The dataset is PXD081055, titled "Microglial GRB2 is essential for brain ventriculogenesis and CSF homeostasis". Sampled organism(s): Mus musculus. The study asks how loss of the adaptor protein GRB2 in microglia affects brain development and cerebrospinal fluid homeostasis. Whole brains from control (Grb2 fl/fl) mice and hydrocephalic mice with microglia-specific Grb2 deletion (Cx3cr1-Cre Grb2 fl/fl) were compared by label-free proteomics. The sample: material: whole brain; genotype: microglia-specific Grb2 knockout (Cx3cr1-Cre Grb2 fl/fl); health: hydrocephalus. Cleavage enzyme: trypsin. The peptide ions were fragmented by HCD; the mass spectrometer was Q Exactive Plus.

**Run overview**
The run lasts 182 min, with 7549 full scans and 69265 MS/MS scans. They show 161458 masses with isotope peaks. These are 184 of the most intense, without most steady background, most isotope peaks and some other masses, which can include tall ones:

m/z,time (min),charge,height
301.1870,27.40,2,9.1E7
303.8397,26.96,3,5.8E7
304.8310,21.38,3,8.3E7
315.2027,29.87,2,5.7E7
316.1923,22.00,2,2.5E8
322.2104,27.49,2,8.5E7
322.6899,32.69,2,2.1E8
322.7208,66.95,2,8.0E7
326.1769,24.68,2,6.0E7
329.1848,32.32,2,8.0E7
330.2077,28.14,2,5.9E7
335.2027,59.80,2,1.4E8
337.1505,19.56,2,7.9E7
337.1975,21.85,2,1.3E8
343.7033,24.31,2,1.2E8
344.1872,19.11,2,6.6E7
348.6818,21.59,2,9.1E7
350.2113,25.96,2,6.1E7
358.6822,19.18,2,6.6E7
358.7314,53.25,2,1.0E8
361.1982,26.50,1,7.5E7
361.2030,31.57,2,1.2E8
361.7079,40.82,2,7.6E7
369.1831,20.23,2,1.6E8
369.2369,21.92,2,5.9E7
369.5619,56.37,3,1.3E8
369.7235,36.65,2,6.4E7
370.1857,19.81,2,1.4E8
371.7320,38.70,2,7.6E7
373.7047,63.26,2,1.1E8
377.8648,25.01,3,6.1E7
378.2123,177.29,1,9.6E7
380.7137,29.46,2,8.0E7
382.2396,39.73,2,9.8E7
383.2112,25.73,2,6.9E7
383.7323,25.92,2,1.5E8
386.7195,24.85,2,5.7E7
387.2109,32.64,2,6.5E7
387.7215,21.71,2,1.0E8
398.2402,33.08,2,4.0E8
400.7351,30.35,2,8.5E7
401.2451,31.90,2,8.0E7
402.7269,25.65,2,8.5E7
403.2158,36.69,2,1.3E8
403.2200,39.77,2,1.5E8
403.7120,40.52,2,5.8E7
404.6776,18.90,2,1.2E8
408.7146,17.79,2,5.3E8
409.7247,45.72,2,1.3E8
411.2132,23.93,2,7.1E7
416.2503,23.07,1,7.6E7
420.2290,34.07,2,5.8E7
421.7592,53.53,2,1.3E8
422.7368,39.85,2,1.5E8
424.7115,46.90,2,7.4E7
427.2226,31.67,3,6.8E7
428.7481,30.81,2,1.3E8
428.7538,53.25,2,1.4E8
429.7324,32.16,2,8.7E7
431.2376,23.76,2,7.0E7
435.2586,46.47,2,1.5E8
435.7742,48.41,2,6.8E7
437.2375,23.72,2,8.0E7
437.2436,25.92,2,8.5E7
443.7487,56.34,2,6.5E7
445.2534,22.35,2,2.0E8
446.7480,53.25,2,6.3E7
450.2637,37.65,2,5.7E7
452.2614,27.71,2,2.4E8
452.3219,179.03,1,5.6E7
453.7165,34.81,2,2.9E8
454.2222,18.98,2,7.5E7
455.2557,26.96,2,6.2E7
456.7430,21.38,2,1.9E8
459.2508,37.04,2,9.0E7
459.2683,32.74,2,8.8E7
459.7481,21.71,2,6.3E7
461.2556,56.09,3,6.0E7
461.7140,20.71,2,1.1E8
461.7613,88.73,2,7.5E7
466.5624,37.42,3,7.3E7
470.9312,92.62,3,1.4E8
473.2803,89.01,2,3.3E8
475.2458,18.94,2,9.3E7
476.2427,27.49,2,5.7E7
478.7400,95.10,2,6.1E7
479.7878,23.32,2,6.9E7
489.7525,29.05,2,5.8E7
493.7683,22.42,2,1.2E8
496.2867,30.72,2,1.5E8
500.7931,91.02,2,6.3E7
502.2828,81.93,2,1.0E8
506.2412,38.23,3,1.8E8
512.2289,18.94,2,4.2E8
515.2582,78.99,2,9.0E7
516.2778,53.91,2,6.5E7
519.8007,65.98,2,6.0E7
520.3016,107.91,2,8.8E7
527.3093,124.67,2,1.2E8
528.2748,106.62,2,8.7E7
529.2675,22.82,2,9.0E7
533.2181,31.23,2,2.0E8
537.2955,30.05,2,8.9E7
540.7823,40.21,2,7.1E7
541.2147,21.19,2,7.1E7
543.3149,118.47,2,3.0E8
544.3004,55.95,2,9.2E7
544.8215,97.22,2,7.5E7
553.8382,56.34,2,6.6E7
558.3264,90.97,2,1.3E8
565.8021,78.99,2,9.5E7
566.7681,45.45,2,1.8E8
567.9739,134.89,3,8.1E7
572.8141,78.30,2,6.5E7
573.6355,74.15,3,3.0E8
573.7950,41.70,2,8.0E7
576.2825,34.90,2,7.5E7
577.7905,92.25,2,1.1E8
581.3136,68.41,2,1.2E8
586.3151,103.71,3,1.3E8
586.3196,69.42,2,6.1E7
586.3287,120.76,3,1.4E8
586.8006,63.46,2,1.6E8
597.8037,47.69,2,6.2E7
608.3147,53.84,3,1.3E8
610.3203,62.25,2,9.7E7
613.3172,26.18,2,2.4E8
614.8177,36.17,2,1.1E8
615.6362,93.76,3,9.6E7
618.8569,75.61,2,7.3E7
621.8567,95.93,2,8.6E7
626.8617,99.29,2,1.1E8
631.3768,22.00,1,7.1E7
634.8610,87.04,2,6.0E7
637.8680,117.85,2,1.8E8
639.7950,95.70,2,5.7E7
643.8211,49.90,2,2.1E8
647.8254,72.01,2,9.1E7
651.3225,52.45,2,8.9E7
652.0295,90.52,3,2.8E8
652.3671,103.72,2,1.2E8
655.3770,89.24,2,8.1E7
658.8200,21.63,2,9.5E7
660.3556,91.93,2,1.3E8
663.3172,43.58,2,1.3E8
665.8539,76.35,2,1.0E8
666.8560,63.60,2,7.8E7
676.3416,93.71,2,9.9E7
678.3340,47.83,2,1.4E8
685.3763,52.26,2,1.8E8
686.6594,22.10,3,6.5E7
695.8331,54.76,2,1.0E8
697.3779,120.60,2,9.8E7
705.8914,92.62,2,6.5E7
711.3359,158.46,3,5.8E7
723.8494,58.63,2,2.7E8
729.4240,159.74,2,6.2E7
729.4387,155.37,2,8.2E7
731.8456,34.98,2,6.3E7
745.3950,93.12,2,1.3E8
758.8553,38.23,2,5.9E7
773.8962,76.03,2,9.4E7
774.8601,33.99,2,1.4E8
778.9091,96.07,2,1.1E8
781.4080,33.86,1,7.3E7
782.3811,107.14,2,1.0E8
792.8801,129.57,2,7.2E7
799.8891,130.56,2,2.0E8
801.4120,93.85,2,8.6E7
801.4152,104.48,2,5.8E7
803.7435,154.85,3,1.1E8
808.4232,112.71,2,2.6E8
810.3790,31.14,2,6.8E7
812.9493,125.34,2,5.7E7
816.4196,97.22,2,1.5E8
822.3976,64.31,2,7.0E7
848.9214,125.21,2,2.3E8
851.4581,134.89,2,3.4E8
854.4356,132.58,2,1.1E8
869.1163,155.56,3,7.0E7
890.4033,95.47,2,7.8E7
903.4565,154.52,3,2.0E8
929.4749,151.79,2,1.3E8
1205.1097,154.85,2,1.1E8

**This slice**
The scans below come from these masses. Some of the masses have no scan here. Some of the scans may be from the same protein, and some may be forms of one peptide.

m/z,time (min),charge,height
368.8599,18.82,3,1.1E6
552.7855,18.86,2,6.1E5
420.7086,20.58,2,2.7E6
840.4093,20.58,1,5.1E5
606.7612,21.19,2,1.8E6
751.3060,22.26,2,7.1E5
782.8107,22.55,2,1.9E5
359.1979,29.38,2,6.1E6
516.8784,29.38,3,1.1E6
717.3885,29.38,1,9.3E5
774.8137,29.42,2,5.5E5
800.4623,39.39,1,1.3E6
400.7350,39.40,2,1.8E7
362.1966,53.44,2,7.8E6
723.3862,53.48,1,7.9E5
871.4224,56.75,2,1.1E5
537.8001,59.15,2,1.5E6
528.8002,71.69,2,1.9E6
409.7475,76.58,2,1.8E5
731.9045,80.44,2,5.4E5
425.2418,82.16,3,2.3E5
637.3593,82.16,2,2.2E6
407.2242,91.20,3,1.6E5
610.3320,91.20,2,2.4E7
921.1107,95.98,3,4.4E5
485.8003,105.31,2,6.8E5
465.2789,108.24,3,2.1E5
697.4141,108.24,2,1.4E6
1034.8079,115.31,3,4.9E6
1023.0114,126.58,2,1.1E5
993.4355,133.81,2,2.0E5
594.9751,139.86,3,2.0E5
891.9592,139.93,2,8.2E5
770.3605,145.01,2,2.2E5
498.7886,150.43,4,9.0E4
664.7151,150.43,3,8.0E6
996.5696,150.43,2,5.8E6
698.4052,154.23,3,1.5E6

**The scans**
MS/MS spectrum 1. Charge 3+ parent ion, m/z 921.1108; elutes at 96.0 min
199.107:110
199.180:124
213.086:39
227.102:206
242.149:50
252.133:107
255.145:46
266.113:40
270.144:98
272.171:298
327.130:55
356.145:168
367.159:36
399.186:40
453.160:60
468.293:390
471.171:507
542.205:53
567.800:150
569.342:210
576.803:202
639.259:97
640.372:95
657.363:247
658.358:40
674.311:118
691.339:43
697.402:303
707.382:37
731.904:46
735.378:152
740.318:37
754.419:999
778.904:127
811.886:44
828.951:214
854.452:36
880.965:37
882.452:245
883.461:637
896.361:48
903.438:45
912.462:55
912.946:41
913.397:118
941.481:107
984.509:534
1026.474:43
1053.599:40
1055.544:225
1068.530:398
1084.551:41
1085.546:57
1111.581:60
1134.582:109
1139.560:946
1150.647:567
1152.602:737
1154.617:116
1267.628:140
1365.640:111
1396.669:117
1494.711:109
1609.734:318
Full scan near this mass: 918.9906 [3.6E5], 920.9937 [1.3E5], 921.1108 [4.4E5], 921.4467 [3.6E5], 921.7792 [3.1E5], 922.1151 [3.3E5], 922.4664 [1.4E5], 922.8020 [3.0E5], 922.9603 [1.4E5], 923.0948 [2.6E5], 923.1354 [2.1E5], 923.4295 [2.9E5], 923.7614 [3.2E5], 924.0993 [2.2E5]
Peak identities: 199.107 [int(TP)], 199.180 [a(2)], 213.086 [int(DP)], 227.102 [int(PE)], 242.149 [int(IQ)], 252.133 [int(PAT-H2O)], 255.145 [y(2)-NH3], 270.144 [int(PAT)], 272.171 [y(2)], 356.145 [int(PEE)], 399.186 [int(PATE)], 468.293 [y(4)], 471.171 [int(PEED)], 567.800 [y(12)-H2O 2+], 569.342 [y(5)], 576.803 [y(12) 2+], 639.259 [int(PEEDPA)], 640.372 [y(6)], 697.402 [y(7)], 707.382 [a(6)], 735.378 [b(6)], 754.419 [y(8)], 811.886 [y(16) 2+], 854.452 [a(7)], 882.452 [b(7)], 883.461 [y(9)], 984.509 [y(10)], 1055.544 [y(11)], 1068.530 [b(8)], 1134.582 [y(12)-H2O], 1139.560 [b(9)], 1152.602 [y(12)], 1267.628 [y(13)], 1396.669 [y(14)], 1494.711 [b(12)], 1609.734 [b(13)]
First choice: LIQQDHFWAPEEDPATEGGATPVPR
Confidence in the match: 0.99
Other candidates: none found
Protein: Capping protein, Arp2/3 and myosin-I linker protein 2 (Carmil2, Q3V3V9)

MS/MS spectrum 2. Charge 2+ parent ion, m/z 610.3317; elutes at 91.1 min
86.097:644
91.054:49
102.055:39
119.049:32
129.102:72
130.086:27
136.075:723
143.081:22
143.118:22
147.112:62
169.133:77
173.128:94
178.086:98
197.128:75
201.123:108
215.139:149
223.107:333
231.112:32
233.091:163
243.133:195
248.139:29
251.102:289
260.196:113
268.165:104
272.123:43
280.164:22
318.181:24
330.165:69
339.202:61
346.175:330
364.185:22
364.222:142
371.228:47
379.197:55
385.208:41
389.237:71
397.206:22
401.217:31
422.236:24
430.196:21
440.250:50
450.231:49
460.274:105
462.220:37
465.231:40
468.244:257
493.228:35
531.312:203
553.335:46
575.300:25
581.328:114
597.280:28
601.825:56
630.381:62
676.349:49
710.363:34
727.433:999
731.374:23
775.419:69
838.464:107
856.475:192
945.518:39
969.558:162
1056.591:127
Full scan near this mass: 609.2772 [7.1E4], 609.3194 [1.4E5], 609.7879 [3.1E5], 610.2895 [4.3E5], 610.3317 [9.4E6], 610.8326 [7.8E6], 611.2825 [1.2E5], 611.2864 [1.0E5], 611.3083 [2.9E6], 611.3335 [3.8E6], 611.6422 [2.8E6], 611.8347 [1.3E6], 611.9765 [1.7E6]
Peak identities: 86.097 [immonium L/I], 102.055 [immonium E], 129.102 [y(1)-H2O], 130.086 [y(1)-NH3], 136.075 [immonium Y], 143.081 [int(AA)], 147.112 [y(1)], 169.133 [int(PV-CO)], 173.128 [int(SL-CO)], 197.128 [int(PV)], 201.123 [int(SL)], 215.139 [int(LE-CO)], 223.107 [a(2)], 233.091 [b(2)-H2O], 243.133 [int(LE)], 251.102 [b(2)], 260.196 [y(2)], 268.165 [int(PVA)], 272.123 [int(AAE)], 330.165 [int(SLE)], 339.202 [int(PVAA)], 346.175 [b(3)-H2O], 364.185 [b(3)], 364.222 [y(7) 2+], 371.228 [y(3)-H2O], 385.208 [int(AAEL)], 389.237 [y(3)], 397.206 [int(EPVA)], 460.274 [y(4)], 465.231 [a(4)], 468.244 [int(PVAAE)], 493.228 [b(4)], 531.312 [y(5)], 581.328 [int(PVAAEL)], 630.381 [y(6)], 727.433 [y(7)], 838.464 [y(8)-H2O], 856.475 [y(8)], 969.558 [y(9)], 1056.591 [y(10)]
First choice: YSLEPVAAELK
Confidence in the match: 0.99
Other candidates: none found
Protein: Phosphoglycerate kinase 1 (Pgk1, P09411)
Probably co-isolated: QFGIVTIGEEK (2+), giving 462.220 [y(4)], 575.300 [y(5)], 676.349 [y(6)], 775.419 [y(7)], 945.518 [y(9)]

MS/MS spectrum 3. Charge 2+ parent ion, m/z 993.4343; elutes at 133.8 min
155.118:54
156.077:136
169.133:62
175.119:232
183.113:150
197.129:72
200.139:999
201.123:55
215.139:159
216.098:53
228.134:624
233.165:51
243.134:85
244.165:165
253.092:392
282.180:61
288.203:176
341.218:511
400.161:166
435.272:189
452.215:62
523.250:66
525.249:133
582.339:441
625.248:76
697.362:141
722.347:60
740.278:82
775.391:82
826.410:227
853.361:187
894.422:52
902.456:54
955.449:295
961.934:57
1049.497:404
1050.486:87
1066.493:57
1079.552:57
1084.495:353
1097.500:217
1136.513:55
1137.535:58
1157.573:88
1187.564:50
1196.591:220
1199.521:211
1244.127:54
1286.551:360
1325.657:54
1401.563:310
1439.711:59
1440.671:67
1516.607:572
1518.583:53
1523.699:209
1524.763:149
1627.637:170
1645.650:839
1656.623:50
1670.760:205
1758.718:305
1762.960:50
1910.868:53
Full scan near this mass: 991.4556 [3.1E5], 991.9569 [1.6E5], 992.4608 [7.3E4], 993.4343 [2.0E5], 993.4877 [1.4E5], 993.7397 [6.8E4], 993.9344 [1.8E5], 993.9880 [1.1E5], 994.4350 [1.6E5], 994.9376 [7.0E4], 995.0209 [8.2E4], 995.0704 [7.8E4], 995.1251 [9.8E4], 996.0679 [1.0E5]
Peak identities: 175.119 [y(1)], 200.139 [a(2)], 215.139 [int(LE-CO)], 228.134 [b(2)], 243.134 [int(LE)], 288.203 [y(2)], 341.218 [b(3)], 435.272 [y(3)], 523.250 [int(DFFL)], 582.339 [y(4)], 697.362 [y(5)], 826.410 [y(6)], 955.449 [y(7)], 1084.495 [y(8)], 1199.521 [y(9)], 1286.551 [y(10)], 1516.607 [y(12)], 1627.637 [y(13)-H2O], 1645.650 [y(13)], 1758.718 [y(14)]
First choice: NLLEDDSDEEEDFFLR
Confidence in the match: 0.99
Other candidates: none found
Protein: Vesicle-associated membrane protein 4 (Vamp4, O70480)

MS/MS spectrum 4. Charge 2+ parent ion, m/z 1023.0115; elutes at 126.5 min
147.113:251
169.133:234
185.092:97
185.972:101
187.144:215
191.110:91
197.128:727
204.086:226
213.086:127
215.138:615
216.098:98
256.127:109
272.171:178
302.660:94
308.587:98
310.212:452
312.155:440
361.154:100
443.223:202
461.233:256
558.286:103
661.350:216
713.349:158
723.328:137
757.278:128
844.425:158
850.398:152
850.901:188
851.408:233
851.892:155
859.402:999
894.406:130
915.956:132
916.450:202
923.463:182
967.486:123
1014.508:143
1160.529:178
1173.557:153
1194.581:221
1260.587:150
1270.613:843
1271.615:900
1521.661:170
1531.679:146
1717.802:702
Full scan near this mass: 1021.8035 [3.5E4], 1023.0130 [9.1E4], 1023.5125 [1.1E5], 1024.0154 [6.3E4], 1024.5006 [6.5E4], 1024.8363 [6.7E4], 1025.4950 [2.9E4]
Peak identities: 147.113 [y(1)], 187.144 [a(2)], 197.128 [b(2)-H2O], 215.138 [b(2)], 310.212 [b(3)-H2O], 312.155 [int(PVD)], 443.223 [y(4)-H2O], 461.233 [y(4)], 723.328 [y(6)], 850.398 [y(15)-H2O 2+], 850.901 [y(15)-H2O 2+ isotope], 851.408 [y(15)-H2O 2+ 2nd isotope], 859.402 [y(15) 2+], 1014.508 [prec-NH3 2+], 1160.529 [y(10)], 1717.802 [y(15)]
First choice: ITLPVDFVTADKFDENAK with a sodium ion in place of a proton (+21.982 Da); the site is not settled
Confidence in the match: 0.40
Other candidates: none found
Protein: Phosphoglycerate kinase 1 (Pgk1, P09411), if the peptide is right

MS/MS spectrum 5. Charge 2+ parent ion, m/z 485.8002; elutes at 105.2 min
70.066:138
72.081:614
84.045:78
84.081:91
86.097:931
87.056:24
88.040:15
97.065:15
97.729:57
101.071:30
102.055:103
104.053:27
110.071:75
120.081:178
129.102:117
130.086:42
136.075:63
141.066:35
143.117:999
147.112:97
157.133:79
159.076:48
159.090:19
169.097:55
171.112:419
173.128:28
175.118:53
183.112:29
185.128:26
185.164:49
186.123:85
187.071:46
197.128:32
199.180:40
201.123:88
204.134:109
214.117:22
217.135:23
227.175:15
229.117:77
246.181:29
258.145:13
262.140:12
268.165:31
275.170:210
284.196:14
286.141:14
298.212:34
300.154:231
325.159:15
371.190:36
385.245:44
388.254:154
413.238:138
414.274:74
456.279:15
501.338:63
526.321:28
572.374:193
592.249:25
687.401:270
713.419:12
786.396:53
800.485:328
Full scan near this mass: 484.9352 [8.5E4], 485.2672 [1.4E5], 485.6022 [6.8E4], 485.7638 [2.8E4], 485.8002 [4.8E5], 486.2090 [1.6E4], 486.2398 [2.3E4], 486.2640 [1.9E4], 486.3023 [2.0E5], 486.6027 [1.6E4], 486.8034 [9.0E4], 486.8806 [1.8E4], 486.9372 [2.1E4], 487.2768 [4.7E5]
Peak identities: 72.081 [immonium V], 84.081 [immonium K-NH3], 86.097 [immonium L/I], 88.040 [immonium D], 129.102 [y(1)-H2O], 130.086 [y(1)-NH3], 143.117 [a(2)], 147.112 [y(1)], 157.133 [int(AL-CO)], 159.076 [int(DA-CO)], 171.112 [b(2)], 185.128 [int(AL)], 186.123 [y(2)-H2O], 187.071 [int(DA)], 199.180 [int(LL-CO)], 201.123 [int(LD-CO)], 204.134 [y(2)], 227.175 [int(LL)], 229.117 [int(LD)], 258.145 [y(3)-NH3], 275.170 [y(3)], 284.196 [b(3)], 298.212 [int(ALL)], 300.154 [int(LDA)], 388.254 [y(4)], 413.238 [int(LDAL)], 501.338 [y(5)], 572.374 [y(6)], 687.401 [y(7)], 800.485 [y(8)]
First choice: AVLDALLAGK
Confidence in the match: 0.99
Other candidates: none found
Protein: Microtubule-associated protein 1S (Map1s, Q8C052)

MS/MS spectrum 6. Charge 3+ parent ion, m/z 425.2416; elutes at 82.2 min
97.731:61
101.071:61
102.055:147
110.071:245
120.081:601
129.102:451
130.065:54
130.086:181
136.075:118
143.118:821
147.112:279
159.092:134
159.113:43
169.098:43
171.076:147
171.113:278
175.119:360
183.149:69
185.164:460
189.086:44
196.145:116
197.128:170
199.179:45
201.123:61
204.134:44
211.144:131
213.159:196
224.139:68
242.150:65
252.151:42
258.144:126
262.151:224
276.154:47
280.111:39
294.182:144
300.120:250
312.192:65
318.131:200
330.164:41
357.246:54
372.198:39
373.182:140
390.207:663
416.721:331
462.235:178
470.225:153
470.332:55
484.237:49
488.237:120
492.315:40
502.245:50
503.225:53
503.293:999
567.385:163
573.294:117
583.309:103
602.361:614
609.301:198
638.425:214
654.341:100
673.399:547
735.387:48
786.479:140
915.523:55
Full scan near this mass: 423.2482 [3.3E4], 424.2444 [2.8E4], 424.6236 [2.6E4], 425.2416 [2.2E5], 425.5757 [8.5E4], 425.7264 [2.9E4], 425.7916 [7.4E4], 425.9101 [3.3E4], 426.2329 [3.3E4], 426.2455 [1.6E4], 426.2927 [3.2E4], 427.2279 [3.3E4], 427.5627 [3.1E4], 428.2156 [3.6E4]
Peak identities: 101.071 [immonium Q], 102.055 [immonium E], 143.118 [a(2)], 171.076 [int(TS-H2O)], 171.113 [b(2)], 175.119 [y(1)], 185.164 [int(VL-CO)], 189.086 [int(TS)], 201.123 [int(VT)], 213.159 [int(VL)], 242.150 [int(LQ)], 252.151 [y(4) 2+], 262.151 [y(2)], 300.120 [int(TSE-H2O)], 318.131 [int(TSE)], 330.164 [int(SEI)], 372.198 [y(3)-H2O], 373.182 [y(3)-NH3], 390.207 [y(3)], 470.225 [b(5)-H2O], 488.237 [b(5)], 503.293 [y(4)], 583.309 [b(6)-H2O], 602.361 [y(5)], 654.341 [b(7)-H2O], 673.399 [y(6)], 786.479 [y(7)], 915.523 [y(8)]
First choice: AVTSEIAVLQSR
Confidence in the match: 0.99
Other candidates: none found
Protein: Dolichyl-diphosphooligosaccharide--protein glycosyltransferase subunit 1 (Rpn1, Q91YQ5)

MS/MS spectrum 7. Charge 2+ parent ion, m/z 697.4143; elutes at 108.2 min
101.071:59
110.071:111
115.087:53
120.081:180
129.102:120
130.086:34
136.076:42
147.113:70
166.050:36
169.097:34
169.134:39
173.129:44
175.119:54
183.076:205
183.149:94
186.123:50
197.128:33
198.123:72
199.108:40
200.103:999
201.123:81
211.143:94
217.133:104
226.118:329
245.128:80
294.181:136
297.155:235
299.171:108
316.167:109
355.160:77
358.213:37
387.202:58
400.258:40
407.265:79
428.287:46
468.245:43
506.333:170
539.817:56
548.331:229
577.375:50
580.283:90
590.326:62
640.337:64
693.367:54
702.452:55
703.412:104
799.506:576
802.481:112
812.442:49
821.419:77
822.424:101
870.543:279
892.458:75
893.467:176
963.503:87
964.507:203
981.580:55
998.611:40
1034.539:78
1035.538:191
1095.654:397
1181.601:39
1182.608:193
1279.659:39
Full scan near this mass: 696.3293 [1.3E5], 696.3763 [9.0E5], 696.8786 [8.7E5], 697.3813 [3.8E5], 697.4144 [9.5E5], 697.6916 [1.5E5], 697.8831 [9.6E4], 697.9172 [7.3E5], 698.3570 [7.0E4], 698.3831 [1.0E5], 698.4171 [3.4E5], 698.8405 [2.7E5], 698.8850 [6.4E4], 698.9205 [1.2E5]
Peak identities: 101.071 [immonium Q], 120.081 [immonium F], 129.102 [y(1)-H2O], 130.086 [y(1)-NH3], 147.113 [y(1)], 169.097 [int(AP)], 169.134 [int(VP-CO)], 183.076 [b(2)-NH3], 197.128 [int(VP)], 198.123 [int(PQ-CO)], 200.103 [b(2)], 226.118 [int(PQ)], 294.181 [y(2)], 297.155 [int(PQA)], 299.171 [b(3)], 400.258 [y(7) 2+], 407.265 [int(PPVL)], 506.333 [y(4)], 539.817 [y(10)-NH3 2+], 548.331 [y(10) 2+], 590.326 [int(PQAPPV)], 702.452 [y(6)], 799.506 [y(7)], 870.543 [y(8)], 981.580 [y(9)-NH3], 998.611 [y(9)], 1095.654 [y(10)]
First choice: AQVPQAPPVLVFK
Confidence in the match: 0.98
Other candidates: none found
Protein: Aspartate aminotransferase, cytoplasmic (Got1, P05201)

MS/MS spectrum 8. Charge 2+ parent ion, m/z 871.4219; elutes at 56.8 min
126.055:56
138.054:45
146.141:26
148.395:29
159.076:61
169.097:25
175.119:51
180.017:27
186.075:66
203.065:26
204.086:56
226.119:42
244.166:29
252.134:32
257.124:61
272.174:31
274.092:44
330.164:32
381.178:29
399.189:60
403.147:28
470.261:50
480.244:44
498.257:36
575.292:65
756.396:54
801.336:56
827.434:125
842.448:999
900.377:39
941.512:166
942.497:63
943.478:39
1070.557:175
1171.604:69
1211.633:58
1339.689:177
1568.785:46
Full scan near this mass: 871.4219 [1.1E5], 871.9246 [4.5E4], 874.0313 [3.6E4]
Peak identities: 159.076 [b(2)], 169.097 [int(PA)], 175.119 [y(1)], 330.164 [int(TEV)], 399.189 [int(PATE)], 403.147 [b(4)], 498.257 [int(PATEV)], 575.292 [y(5)], 801.336 [b(8)], 842.448 [y(8)], 900.377 [b(9)], 941.512 [y(9)], 1070.557 [y(10)], 1171.604 [y(11)], 1339.689 [y(13)]
First choice: SAEDPATEVPAVSQNAR
Confidence in the match: 0.99
Other candidates: none found
Protein: Adenomatous polyposis coli protein (Apc, Q61315)

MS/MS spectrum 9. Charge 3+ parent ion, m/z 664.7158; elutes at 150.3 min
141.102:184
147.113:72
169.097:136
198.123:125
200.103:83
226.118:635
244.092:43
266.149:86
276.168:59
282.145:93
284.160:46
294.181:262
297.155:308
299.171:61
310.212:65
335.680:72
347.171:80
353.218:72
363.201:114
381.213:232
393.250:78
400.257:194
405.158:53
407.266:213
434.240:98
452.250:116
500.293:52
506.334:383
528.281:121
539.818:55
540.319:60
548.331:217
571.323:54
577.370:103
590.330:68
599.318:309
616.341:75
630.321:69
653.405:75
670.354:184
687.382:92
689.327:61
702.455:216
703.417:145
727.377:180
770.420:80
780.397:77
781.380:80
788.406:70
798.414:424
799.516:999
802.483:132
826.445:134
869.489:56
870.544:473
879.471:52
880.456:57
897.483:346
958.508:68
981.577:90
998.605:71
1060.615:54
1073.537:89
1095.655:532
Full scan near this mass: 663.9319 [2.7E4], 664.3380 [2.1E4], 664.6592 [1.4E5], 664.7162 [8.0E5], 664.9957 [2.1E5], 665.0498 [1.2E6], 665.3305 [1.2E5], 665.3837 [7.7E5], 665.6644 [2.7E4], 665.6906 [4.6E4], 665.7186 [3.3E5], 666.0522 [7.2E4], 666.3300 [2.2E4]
Against scan 7, the neutral mass is about 598.31 Da heavier. Recurring here: that scan's y(2), y(4), y(6), y(7) 2+, y(8), y(9), y(10) and y(10) 2+. Shifted by that mass: that scan's b(2) to 798.414 (b(8) here), b(3) to 897.483 (b(9) here).
Peak identities: 141.102 [a(2)], 147.113 [y(1)], 169.097 [b(2)], 198.123 [int(PQ-CO)], 200.103 [int(AQ)], 226.118 [int(PQ)], 266.149 [b(3)], 276.168 [y(2)-H2O], 282.145 [int(PPS)], 284.160 [int(PSV)], 294.181 [y(2)], 297.155 [int(PQA)], 299.171 [int(AQV)], 310.212 [int(PVL)], 347.171 [int(FAQ)], 381.213 [int(PPSV)], 393.250 [y(3)], 400.257 [y(7) 2+], 407.266 [int(PPVL)], 434.240 [b(5)-H2O], 452.250 [b(5)], 506.334 [y(4)], 528.281 [int(PPSVF)], 539.818 [y(10)-NH3 2+], 540.319 [y(10)-NH3 2+ isotope], 548.331 [y(10) 2+], 571.323 [a(6)], 590.330 [int(PQAPPV)], 599.318 [b(6)], 630.321 [int(PSVFAQ)], 653.405 [int(PPVLVF)], 670.354 [b(7)], 702.455 [y(6)], 770.420 [a(8)], 780.397 [b(8)-H2O], 781.380 [b(8)-NH3], 798.414 [b(8)], 869.489 [a(9)], 870.544 [y(8)], 879.471 [b(9)-H2O], 880.456 [b(9)-NH3], 897.483 [b(9)], 981.577 [y(9)-NH3], 998.605 [y(9)], 1095.655 [y(10)]
First choice: APPSVFAQVPQAPPVLVFK
Confidence in the match: 0.99
Other candidates: none found
Protein: Aspartate aminotransferase, cytoplasmic (Got1, P05201)

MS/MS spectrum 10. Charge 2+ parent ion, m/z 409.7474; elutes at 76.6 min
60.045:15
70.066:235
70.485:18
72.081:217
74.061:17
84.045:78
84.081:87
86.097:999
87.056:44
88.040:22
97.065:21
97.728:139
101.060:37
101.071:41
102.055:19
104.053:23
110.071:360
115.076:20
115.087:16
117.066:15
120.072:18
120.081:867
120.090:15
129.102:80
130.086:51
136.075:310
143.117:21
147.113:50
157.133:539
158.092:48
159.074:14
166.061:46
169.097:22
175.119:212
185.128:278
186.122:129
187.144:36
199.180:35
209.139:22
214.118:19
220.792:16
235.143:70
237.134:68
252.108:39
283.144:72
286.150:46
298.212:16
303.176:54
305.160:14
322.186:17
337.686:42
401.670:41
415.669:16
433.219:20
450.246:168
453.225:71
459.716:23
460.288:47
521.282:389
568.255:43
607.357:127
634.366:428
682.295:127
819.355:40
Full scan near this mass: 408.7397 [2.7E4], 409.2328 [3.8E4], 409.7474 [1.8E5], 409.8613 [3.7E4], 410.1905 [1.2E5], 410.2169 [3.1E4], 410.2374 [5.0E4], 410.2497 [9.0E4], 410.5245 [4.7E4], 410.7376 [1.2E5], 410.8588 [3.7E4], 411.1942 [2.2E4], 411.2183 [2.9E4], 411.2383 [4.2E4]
Peak identities: 84.045 [immonium Q-NH3], 86.097 [immonium L/I], 101.071 [immonium Q], 120.081 [immonium F], 157.133 [a(2)], 158.092 [y(1)-NH3], 175.119 [y(1)], 185.128 [b(2)], 286.150 [y(2)-NH3], 298.212 [b(3)], 303.176 [y(2)], 433.219 [y(3)-NH3], 450.246 [y(3)], 521.282 [y(4)], 634.366 [y(5)]
First choice: ALLAFQR
Confidence in the match: 0.99
Other candidates: none found
Protein: Tetratricopeptide repeat protein 7B (Ttc7b, E9Q6P5)
Probably co-isolated: FYVHNDMFR (3+), giving 322.186 [y(2)], 453.225 [y(3)], 568.255 [y(4)], 682.295 [y(5)], 819.355 [y(6)]

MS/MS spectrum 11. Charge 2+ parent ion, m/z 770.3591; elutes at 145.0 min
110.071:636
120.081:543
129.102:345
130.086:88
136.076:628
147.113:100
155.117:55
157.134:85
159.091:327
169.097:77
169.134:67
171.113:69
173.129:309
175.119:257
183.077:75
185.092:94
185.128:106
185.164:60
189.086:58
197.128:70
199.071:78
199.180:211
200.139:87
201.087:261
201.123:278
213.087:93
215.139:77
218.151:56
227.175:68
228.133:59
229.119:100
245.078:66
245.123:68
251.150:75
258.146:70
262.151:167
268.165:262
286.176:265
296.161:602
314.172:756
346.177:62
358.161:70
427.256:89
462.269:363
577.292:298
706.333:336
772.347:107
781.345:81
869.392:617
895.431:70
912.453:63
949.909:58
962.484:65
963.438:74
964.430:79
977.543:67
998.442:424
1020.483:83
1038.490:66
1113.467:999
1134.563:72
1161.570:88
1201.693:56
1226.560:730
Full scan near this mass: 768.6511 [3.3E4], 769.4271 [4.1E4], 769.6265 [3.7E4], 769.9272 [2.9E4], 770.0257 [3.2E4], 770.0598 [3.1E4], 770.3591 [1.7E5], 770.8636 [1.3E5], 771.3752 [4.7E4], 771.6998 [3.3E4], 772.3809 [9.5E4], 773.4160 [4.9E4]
Peak identities: 136.076 [immonium Y], 173.129 [int(SI-CO)], 175.119 [y(1)], 183.077 [b(2)-H2O], 199.180 [int(IL-CO)], 201.087 [b(2)], 201.123 [int(SI)], 227.175 [int(IL)], 229.119 [int(LD)], 245.078 [int(DE)], 245.123 [y(2)-NH3], 262.151 [y(2)], 286.176 [a(3)], 296.161 [b(3)-H2O], 314.172 [b(3)], 358.161 [int(LDE)], 427.256 [b(4)], 462.269 [y(4)], 577.292 [y(5)], 706.333 [y(6)], 869.392 [y(7)], 963.438 [b(8)], 998.442 [y(8)], 1113.467 [y(9)], 1226.560 [y(10)]
First choice: (ac)-ASILDEYEDSLSR
Confidence in the match: 0.99
Other candidates: none found
Protein: Vacuolar protein sorting-associated protein 18 homolog (Vps18, Q8R307)

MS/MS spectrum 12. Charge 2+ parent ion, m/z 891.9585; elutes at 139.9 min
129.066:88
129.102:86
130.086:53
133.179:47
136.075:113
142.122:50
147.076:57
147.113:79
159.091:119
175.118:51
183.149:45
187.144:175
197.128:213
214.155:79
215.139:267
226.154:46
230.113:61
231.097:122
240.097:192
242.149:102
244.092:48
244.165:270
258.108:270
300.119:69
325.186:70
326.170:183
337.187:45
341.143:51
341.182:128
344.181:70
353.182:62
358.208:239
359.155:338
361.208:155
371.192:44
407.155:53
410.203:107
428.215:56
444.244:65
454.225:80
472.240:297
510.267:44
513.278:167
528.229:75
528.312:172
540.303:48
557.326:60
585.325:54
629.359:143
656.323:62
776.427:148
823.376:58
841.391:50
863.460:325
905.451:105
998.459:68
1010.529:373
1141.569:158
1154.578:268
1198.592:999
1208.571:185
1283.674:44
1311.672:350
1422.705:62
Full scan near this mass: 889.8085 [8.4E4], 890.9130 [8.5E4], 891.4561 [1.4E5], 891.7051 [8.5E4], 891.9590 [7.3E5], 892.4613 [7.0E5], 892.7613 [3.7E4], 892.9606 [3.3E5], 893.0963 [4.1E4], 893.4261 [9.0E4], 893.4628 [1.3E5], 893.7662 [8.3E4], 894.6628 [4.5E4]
Peak identities: 129.102 [y(1)-H2O], 130.086 [y(1)-NH3], 147.113 [y(1)], 187.144 [a(2)], 197.128 [b(2)-H2O], 214.155 [int(QI-CO)], 215.139 [b(2)], 226.154 [y(2)-H2O], 230.113 [int(EQ-CO)], 231.097 [int(TE)], 240.097 [int(EQ-H2O)], 242.149 [int(QI)], 244.165 [y(2)], 258.108 [int(EQ)], 325.186 [int(LNP)], 326.170 [b(3)-H2O], 341.143 [int(TEQ-H2O)], 341.182 [y(3)-NH3], 344.181 [b(3)], 353.182 [int(EQI-H2O)], 358.208 [y(3)], 359.155 [int(TEQ)], 371.192 [int(EQI)], 428.215 [int(EQIG)], 444.244 [a(4)], 454.225 [b(4)-H2O], 472.240 [b(4)], 528.312 [y(5)], 557.326 [a(5)], 585.325 [b(5)], 629.359 [y(6)], 776.427 [y(7)], 863.460 [y(8)], 1010.529 [y(9)], 1141.569 [y(10)], 1198.592 [y(11)], 1311.672 [y(12)], 1422.705 [y(13)-NH3]
First choice: ITEQIGMFSFTGLNPK
Confidence in the match: 0.99
Other candidates: none found
Protein: Aspartate aminotransferase, cytoplasmic (Got1, P05201)

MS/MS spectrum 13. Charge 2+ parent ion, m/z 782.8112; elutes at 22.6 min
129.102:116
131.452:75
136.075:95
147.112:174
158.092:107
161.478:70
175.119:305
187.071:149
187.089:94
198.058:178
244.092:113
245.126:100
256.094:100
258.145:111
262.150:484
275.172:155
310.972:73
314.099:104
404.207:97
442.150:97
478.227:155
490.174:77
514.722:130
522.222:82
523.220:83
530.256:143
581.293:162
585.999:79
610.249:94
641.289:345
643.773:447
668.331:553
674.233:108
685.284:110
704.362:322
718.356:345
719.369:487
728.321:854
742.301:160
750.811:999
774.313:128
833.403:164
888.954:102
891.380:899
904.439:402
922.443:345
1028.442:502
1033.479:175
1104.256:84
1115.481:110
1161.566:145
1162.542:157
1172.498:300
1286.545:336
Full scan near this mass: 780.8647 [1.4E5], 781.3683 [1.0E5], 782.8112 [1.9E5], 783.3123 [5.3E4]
Peak identities: 136.075 [immonium Y], 158.092 [y(1)-NH3], 175.119 [y(1)], 245.126 [y(2)-NH3], 262.150 [y(2)], 478.227 [y(4)], 514.722 [y(8) 2+], 641.289 [y(5)], 643.773 [y(11) 2+], 674.233 [b(6)], 728.321 [y(6)], 750.811 [prec-CH4SO 2+], 891.380 [y(7)], 1028.442 [y(8)], 1115.481 [y(9)], 1172.498 [y(10)], 1286.545 [y(11)]
First choice: MM(ox)NGSHYSYSESR
Confidence in the match: 0.55
Other candidates: M(ox)MNGSHYSYSESR 0.45
Protein: Parkinson disease protein 7 homolog (Park7, Q99LX0)

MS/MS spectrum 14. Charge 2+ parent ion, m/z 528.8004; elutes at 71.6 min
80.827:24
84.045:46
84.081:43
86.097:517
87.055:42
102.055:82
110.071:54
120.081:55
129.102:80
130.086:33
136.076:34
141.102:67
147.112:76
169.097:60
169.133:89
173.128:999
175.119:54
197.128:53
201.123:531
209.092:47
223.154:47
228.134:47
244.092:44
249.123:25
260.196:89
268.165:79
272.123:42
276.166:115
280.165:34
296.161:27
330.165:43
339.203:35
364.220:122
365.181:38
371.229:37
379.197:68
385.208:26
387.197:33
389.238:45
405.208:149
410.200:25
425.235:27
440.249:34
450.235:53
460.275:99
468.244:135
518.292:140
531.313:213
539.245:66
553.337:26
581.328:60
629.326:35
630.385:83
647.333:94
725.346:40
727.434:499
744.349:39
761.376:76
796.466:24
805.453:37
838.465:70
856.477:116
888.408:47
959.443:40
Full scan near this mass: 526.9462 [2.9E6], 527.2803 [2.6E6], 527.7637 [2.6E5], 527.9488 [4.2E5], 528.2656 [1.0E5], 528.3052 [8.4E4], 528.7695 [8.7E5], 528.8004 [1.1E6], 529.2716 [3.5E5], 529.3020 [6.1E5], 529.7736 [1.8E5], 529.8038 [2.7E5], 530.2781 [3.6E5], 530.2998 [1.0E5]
Against scan 2, this peptide measures about 163.06 Da lighter. Recurring here: that scan's y(2), y(3), y(4), y(5), y(6), y(7), y(7) 2+ and y(8). Moved by the same mass: scan 2's b(3) to 201.123 (b(2) here), b(4) to 330.165 (b(3) here).
Peak identities: 84.045 [immonium E-H2O], 84.081 [immonium K-NH3], 86.097 [immonium L/I], 102.055 [immonium E], 129.102 [y(1)-H2O], 130.086 [y(1)-NH3], 147.112 [y(1)], 169.133 [int(PV-CO)], 173.128 [a(2)], 197.128 [int(PV)], 201.123 [b(2)], 260.196 [y(2)], 268.165 [int(PVA)], 272.123 [int(AAE)], 330.165 [b(3)], 339.203 [int(PVAA)], 364.220 [y(7) 2+], 371.229 [y(3)-H2O], 385.208 [int(AAEL)], 389.238 [y(3)], 460.275 [y(4)], 468.244 [int(PVAAE)], 531.313 [y(5)], 581.328 [int(PVAAEL)], 630.385 [y(6)], 727.434 [y(7)], 838.465 [y(8)-H2O], 856.477 [y(8)]
First choice: SLEPVAAELK
Confidence in the match: 0.99
Other candidates: none found
Protein: Phosphoglycerate kinase 1 (Pgk1, P09411)

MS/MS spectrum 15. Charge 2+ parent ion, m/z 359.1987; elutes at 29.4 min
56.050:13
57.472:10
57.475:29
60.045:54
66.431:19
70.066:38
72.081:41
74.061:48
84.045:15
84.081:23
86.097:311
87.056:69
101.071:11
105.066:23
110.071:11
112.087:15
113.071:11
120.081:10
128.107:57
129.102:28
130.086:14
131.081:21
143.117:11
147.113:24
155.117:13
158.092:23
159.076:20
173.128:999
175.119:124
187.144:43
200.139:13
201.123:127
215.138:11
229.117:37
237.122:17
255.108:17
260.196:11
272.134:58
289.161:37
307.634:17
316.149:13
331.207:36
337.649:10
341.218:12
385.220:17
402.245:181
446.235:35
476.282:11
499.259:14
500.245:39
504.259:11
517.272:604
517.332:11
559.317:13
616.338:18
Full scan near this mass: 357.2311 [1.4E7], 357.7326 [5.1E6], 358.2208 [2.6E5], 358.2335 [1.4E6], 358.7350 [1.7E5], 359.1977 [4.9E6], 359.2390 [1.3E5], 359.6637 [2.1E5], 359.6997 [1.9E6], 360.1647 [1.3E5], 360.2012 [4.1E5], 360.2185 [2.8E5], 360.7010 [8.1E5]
Peak identities: 72.081 [immonium V], 74.061 [a(1)], 86.097 [immonium L/I], 112.087 [immonium R-NH3], 131.081 [a(2)], 158.092 [y(1)-NH3], 159.076 [b(2)], 175.119 [y(1)], 331.207 [y(3)], 446.235 [y(4)], 559.317 [y(5)], 616.338 [y(6)]
First choice: TGLDVGR
Confidence in the match: 0.90
Other candidates: none found
Protein: Mitochondrial transcription rescue factor 1 (Mtres1, Q9CQF4)

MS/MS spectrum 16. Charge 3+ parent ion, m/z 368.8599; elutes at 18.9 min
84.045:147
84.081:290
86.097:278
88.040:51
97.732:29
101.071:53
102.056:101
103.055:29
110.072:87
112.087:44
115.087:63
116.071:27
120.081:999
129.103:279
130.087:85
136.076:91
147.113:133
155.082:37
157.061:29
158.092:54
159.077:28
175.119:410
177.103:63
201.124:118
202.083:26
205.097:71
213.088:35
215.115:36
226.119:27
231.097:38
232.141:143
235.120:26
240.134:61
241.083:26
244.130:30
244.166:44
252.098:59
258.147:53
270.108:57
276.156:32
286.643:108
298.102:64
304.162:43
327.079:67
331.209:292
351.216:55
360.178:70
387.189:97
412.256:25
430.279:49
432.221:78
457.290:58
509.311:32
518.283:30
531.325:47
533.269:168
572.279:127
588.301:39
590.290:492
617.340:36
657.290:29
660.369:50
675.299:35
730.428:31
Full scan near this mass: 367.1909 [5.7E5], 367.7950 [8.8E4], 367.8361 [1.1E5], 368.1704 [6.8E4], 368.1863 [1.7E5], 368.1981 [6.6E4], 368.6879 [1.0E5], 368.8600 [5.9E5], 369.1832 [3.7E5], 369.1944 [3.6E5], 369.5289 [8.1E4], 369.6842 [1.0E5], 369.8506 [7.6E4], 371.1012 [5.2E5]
Peak identities: 84.045 [immonium E-H2O], 84.081 [immonium K-NH3], 88.040 [immonium D], 102.056 [immonium E], 112.087 [immonium R-NH3], 158.092 [y(1)-NH3], 175.119 [y(1)], 202.083 [b(2)], 215.115 [y(2)-NH3], 232.141 [y(2)], 331.209 [y(3)], 430.279 [y(4)], 531.325 [y(5)], 657.290 [b(6)-H2O], 660.369 [y(6)], 675.299 [b(6)]
First choice: SNDKETVVGR
Confidence in the match: 0.99
Other candidates: none found
Protein: Cation-dependent mannose-6-phosphate receptor (M6pr, P24668)

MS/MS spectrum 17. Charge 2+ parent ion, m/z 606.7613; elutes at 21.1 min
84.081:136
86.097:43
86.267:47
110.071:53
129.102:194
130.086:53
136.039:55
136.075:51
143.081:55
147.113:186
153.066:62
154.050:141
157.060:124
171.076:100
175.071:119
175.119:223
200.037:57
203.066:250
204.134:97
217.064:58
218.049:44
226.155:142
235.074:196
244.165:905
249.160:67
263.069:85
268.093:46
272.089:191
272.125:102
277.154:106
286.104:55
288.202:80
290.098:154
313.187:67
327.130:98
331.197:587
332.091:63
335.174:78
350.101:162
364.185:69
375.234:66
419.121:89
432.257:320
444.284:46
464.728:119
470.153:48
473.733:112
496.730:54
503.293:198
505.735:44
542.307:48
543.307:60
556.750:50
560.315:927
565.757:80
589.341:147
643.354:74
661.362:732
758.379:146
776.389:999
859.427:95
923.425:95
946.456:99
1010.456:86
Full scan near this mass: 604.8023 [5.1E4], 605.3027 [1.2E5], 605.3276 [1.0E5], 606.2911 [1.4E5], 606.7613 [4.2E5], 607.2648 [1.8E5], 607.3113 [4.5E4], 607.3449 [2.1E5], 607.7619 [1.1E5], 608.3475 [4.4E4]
Peak identities: 86.097 [immonium L/I], 175.071 [a(2)], 175.119 [y(1)], 203.066 [b(2)], 217.064 [int(SM(ox)-H2O)], 235.074 [int(SM(ox))], 263.069 [int(M(ox)D)], 272.089 [b(3)-H2O], 288.202 [y(2)], 290.098 [b(3)], 332.091 [int(DSM(ox)-H2O)], 350.101 [int(DSM(ox))], 375.234 [y(3)], 419.121 [b(4)-H2O], 432.257 [y(4)], 473.733 [y(10)-CH4SO 2+], 496.730 [y(10)-H2O 2+], 503.293 [y(5)], 505.735 [y(10) 2+], 542.307 [y(6)-H2O], 560.315 [y(6)], 643.354 [y(7)-H2O], 661.362 [y(7)], 758.379 [y(8)-H2O], 776.389 [y(8)], 859.427 [y(9)-CH4SO], 923.425 [y(9)], 946.456 [y(10)-CH4SO], 1010.456 [y(10)]
First choice: SDSM(ox)DTGAGSIR
Confidence in the match: 0.99
Other candidates: none found
Protein: ATPase inhibitor, mitochondrial (Atp5if1, O35143)

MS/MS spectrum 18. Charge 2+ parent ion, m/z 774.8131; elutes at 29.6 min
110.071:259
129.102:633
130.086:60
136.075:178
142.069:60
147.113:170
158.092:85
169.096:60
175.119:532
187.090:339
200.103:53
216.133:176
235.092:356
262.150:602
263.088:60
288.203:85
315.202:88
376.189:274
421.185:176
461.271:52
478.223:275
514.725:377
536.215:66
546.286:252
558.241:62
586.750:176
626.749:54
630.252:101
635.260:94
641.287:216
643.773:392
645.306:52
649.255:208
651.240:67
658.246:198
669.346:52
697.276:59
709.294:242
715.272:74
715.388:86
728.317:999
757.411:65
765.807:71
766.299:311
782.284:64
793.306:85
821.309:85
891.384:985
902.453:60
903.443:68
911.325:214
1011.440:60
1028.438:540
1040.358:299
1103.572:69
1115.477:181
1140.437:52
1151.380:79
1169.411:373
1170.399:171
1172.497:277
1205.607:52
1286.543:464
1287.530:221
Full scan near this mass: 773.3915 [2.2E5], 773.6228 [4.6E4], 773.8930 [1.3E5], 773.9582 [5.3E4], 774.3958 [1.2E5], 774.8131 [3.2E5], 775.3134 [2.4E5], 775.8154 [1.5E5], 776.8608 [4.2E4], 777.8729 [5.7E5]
Peak identities: 110.071 [immonium H], 136.075 [immonium Y], 158.092 [y(1)-NH3], 175.119 [y(1)], 235.092 [a(2)], 262.150 [y(2)], 263.088 [b(2)], 478.223 [y(4)], 514.725 [y(8) 2+], 558.241 [y(9) 2+], 586.750 [y(10) 2+], 630.252 [a(6)], 635.260 [y(11)-NH3 2+], 641.287 [y(5)], 643.773 [y(11) 2+], 658.246 [b(6)], 709.294 [y(12) 2+], 728.317 [y(6)], 765.807 [prec-H2O 2+], 766.299 [prec-NH3 2+], 793.306 [a(7)], 821.309 [b(7)], 891.384 [y(7)], 1028.438 [y(8)], 1115.477 [y(9)], 1140.437 [b(10)-H2O], 1172.497 [y(10)], 1286.543 [y(11)]
First choice: MMNGSHYSYSESR
Confidence in the match: 0.99
Other candidates: none found
Protein: Parkinson disease protein 7 homolog (Park7, Q99LX0)

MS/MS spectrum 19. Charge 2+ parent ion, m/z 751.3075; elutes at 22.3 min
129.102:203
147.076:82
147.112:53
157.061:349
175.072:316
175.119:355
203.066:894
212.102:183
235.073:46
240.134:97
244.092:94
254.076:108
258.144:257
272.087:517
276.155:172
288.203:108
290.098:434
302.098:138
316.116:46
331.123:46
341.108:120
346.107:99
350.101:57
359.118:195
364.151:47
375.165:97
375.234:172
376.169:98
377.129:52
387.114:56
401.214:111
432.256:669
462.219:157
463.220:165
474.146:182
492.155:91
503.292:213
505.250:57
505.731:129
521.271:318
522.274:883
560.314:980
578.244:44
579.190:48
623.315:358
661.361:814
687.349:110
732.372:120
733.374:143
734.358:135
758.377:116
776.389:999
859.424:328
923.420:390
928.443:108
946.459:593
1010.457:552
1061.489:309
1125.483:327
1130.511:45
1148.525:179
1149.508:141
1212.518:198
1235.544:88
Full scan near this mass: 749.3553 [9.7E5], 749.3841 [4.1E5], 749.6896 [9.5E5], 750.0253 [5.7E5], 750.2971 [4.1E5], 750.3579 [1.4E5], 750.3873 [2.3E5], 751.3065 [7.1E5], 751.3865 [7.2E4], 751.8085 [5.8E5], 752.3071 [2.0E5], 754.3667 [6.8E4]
Compared with scan 17, the neutral mass is about 289.09 Da heavier. Recurring here: that scan's y(4), y(5), y(6), y(7), y(8), y(9), y(10) and y(10) 2+.
Peak identities: 175.072 [a(2)], 175.119 [y(1)], 203.066 [b(2)], 235.073 [int(SM(ox))], 240.134 [int(GSI-H2O)], 258.144 [int(GSI)], 272.087 [b(3)-H2O], 288.203 [y(2)], 290.098 [b(3)], 350.101 [int(DSM(ox))], 359.118 [b(4)-H2O], 375.234 [y(3)], 377.129 [b(4)], 432.256 [y(4)], 462.219 [y(9) 2+], 474.146 [b(5)-H2O], 492.155 [b(5)], 503.292 [y(5)], 505.731 [y(10) 2+], 560.314 [y(6)], 579.190 [b(6)], 661.361 [y(7)], 758.377 [y(8)-H2O], 776.389 [y(8)], 859.424 [y(9)-CH4SO], 923.420 [y(9)], 946.459 [y(10)-CH4SO], 1010.457 [y(10)], 1061.489 [y(11)-CH4SO], 1125.483 [y(11)], 1212.518 [y(12)], 1235.544 [y(13)-CH4SO]
First choice: SDSSDSM(ox)DTGAGSIR
Confidence in the match: 0.99
Other candidates: none found
Protein: ATPase inhibitor, mitochondrial (Atp5if1, O35143)

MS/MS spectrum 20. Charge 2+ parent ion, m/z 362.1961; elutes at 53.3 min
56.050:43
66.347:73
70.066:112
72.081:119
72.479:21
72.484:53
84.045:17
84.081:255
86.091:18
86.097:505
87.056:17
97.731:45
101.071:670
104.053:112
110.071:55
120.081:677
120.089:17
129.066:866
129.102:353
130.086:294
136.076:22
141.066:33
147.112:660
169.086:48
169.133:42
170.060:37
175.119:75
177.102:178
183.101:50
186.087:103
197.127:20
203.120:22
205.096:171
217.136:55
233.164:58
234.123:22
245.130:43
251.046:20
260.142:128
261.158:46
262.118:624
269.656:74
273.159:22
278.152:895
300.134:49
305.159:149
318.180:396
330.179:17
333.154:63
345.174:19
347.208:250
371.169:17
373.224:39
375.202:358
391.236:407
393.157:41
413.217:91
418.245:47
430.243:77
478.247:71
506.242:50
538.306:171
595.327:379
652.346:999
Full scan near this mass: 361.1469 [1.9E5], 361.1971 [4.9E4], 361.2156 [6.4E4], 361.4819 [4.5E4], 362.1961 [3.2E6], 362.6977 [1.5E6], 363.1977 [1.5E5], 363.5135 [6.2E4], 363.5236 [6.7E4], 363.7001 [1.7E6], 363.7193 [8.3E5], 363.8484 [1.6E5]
Peak identities: 84.081 [immonium K-NH3], 86.097 [immonium L/I], 101.071 [a(2)], 104.053 [immonium M], 120.081 [immonium F], 129.066 [b(2)], 129.102 [y(1)-H2O], 130.086 [y(1)-NH3], 147.112 [y(1)], 177.102 [int(GF-CO)], 186.087 [b(3)], 205.096 [int(GF)], 217.136 [int(LM-CO)], 233.164 [int(FL-CO)], 245.130 [int(LM)], 260.142 [y(2)-H2O], 261.158 [int(FL)], 262.118 [int(GGF)], 269.656 [y(4) 2+], 278.152 [y(2)], 305.159 [a(4)], 318.180 [int(GFL)], 333.154 [b(4)], 373.224 [y(3)-H2O], 375.202 [int(GGFL)], 391.236 [y(3)], 538.306 [y(4)], 595.327 [y(5)], 652.346 [y(6)]
First choice: AGGFLMK
Confidence in the match: 0.99
Other candidates: none found
Protein: Phosphoglycerate kinase 1 (Pgk1, P09411)

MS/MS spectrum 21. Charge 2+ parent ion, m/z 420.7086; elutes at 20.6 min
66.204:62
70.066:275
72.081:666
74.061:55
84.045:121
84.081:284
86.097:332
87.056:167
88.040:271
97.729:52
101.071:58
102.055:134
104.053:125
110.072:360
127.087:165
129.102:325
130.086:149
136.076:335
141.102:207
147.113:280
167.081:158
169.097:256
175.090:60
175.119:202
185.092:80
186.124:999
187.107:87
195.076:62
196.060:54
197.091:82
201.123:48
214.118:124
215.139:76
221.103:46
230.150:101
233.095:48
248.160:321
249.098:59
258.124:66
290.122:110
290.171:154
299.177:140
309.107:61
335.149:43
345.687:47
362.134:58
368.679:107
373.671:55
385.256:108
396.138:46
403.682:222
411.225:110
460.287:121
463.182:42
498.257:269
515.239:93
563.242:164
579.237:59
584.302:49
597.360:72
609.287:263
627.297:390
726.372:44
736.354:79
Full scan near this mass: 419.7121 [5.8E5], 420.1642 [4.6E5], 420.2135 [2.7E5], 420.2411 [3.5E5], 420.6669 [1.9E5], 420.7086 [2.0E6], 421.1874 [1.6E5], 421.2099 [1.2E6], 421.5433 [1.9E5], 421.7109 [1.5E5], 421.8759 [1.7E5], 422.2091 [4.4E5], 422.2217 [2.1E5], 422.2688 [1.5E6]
Peak identities: 72.081 [immonium V], 74.061 [immonium T], 84.045 [immonium E-H2O], 84.081 [immonium K-NH3], 87.056 [a(1)], 102.055 [immonium E], 129.102 [y(1)-H2O], 130.086 [y(1)-NH3], 136.076 [immonium Y], 147.113 [y(1)], 186.124 [a(2)], 197.091 [b(2)-NH3], 214.118 [b(2)], 230.150 [y(2)-H2O], 248.160 [y(2)], 411.225 [y(3)], 498.257 [y(4)], 609.287 [y(5)-H2O], 627.297 [y(5)], 726.372 [y(6)]
First choice: NVESYTK
Confidence in the match: 0.99
Other candidates: none found
Protein: Dolichyl-diphosphooligosaccharide--protein glycosyltransferase subunit 1 (Rpn1, Q91YQ5)

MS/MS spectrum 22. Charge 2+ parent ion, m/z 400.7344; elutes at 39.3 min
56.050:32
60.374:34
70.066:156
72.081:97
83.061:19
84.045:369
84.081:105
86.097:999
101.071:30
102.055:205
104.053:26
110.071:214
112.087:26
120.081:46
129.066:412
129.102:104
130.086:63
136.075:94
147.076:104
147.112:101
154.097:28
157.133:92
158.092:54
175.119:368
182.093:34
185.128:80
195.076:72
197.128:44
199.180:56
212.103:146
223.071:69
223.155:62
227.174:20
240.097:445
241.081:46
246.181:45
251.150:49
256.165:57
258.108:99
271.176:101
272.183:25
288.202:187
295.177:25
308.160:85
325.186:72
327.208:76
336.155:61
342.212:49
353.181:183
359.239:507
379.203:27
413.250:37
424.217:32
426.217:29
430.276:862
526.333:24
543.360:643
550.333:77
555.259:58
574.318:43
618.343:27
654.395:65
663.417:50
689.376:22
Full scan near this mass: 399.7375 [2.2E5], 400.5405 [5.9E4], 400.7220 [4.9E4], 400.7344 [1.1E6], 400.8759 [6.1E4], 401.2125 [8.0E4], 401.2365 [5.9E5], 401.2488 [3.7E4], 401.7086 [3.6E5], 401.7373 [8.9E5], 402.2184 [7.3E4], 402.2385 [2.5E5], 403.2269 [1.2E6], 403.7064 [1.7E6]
Peak identities: 84.045 [immonium E-H2O], 86.097 [immonium L/I], 101.071 [immonium Q], 102.055 [a(1)], 112.087 [immonium R-NH3], 157.133 [int(LA-CO)], 158.092 [y(1)-NH3], 175.119 [y(1)], 185.128 [int(LA)], 240.097 [b(2)-H2O], 241.081 [b(2)-NH3], 256.165 [int(LAA)], 258.108 [b(2)], 271.176 [y(2)-NH3], 272.183 [y(5) 2+], 288.202 [y(2)], 342.212 [y(3)-NH3], 353.181 [b(3)-H2O], 359.239 [y(3)], 413.250 [y(4)-NH3], 424.217 [b(4)-H2O], 430.276 [y(4)], 526.333 [y(5)-NH3], 543.360 [y(5)], 654.395 [y(6)-NH3]
First choice: EQLAALR
Confidence in the match: 0.99
Other candidates: none found
Protein: ATPase inhibitor, mitochondrial (Atp5if1, O35143)

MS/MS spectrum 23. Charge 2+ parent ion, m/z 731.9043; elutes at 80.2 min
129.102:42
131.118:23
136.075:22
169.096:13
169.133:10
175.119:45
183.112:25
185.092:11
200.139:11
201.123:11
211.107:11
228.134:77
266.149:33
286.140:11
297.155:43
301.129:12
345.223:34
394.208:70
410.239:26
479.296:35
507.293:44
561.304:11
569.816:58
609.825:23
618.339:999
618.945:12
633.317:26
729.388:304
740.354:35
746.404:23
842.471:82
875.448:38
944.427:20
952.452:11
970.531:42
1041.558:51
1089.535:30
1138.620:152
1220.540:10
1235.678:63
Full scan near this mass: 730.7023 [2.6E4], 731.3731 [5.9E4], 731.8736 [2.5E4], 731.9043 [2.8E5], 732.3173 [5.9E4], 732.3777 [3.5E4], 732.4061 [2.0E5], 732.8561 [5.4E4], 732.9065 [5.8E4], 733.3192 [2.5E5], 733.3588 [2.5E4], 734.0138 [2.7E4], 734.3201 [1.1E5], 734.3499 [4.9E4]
Peak identities: 169.096 [int(PA)], 175.119 [y(1)], 200.139 [a(2)], 211.107 [b(2)-NH3], 228.134 [b(2)], 266.149 [int(PPA)], 297.155 [int(PAQ)], 345.223 [y(3)], 394.208 [int(PPAQ)], 410.239 [int(PAQL)], 507.293 [int(PPAQL)], 569.816 [y(11) 2+], 609.825 [y(12)-NH3 2+], 618.339 [y(12) 2+], 729.388 [y(7)], 842.471 [y(8)], 970.531 [y(9)], 1041.558 [y(10)], 1138.620 [y(11)], 1235.678 [y(12)]
First choice: LNPPAQLPASEGLR
Confidence in the match: 0.99
Other candidates: none found
Protein: Microtubule-associated protein 1S (Map1s, Q8C052)

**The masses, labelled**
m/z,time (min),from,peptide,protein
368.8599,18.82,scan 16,SNDKETVVGR,M6pr
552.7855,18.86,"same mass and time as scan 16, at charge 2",SNDKETVVGR,M6pr
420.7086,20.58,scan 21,NVESYTK,Rpn1
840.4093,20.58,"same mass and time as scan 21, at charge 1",NVESYTK,Rpn1
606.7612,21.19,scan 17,SDSM(ox)DTGAGSIR,Atp5if1
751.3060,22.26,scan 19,SDSSDSM(ox)DTGAGSIR,Atp5if1
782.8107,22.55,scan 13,MM(ox)NGSHYSYSESR (site uncertain),Park7
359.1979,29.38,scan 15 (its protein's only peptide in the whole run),TGLDVGR,Mtres1 (rests on one peptide)
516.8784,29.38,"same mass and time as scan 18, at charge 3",MMNGSHYSYSESR,Park7
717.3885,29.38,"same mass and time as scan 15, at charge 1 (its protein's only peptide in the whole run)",TGLDVGR,Mtres1 (rests on one peptide)
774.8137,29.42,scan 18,MMNGSHYSYSESR,Park7
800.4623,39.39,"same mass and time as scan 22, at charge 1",EQLAALR,Atp5if1
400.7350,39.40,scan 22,EQLAALR,Atp5if1
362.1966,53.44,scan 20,AGGFLMK,Pgk1
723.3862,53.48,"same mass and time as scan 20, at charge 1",AGGFLMK,Pgk1
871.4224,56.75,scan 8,SAEDPATEVPAVSQNAR,Apc
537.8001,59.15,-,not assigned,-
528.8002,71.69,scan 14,SLEPVAAELK,Pgk1
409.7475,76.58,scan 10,ALLAFQR,Ttc7b
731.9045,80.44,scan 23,LNPPAQLPASEGLR,Map1s
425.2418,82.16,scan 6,AVTSEIAVLQSR,Rpn1
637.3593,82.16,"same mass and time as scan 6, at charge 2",AVTSEIAVLQSR,Rpn1
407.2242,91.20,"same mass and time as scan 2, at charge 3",YSLEPVAAELK,Pgk1
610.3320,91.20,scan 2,YSLEPVAAELK,Pgk1
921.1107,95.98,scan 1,LIQQDHFWAPEEDPATEGGATPVPR,Carmil2
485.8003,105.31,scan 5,AVLDALLAGK,Map1s
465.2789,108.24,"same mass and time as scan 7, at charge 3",AQVPQAPPVLVFK,Got1
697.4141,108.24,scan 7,AQVPQAPPVLVFK,Got1
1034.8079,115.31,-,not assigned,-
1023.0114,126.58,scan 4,"ITLPVDFVTADKFDENAK plus a sodium ion in place of a proton (+21.982 Da), site not determined (only a guess)","Pgk1, if the peptide is right"
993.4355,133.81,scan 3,NLLEDDSDEEEDFFLR,Vamp4
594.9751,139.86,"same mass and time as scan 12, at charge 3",ITEQIGMFSFTGLNPK,Got1
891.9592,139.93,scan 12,ITEQIGMFSFTGLNPK,Got1
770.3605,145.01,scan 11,(ac)-ASILDEYEDSLSR,Vps18
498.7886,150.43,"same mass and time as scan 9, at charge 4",APPSVFAQVPQAPPVLVFK,Got1
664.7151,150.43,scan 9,APPSVFAQVPQAPPVLVFK,Got1
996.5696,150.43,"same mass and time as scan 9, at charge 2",APPSVFAQVPQAPPVLVFK,Got1
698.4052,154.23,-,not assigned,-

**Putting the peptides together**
- Scans 2, 14 and 20: 3 peptides of Phosphoglycerate kinase 1 (Pgk1, P09411). These scans cover residues 76-86 and 185-191 of its 417 residues. Scan 4 may belong here too.
- Scans 5 and 23: 2 peptides of Microtubule-associated protein 1S (Map1s, Q8C052). These scans cover residues 188-201 and 905-914 of its 973 residues.
- Scans 6 and 21: 2 peptides of Dolichyl-diphosphooligosaccharide--protein glycosyltransferase subunit 1 (Rpn1, Q91YQ5). These scans cover residues 182-188 and 526-537 of its 608 residues.
- Scans 7, 9 and 12: 3 peptides of Aspartate aminotransferase, cytoplasmic (Got1, P05201). These scans cover residues 2-20 and 354-369 of its 413 residues.
- Scans 17, 19 and 22: 3 peptides of ATPase inhibitor, mitochondrial (Atp5if1, O35143). These scans cover residues 27-41 and 65-71 of its 106 residues.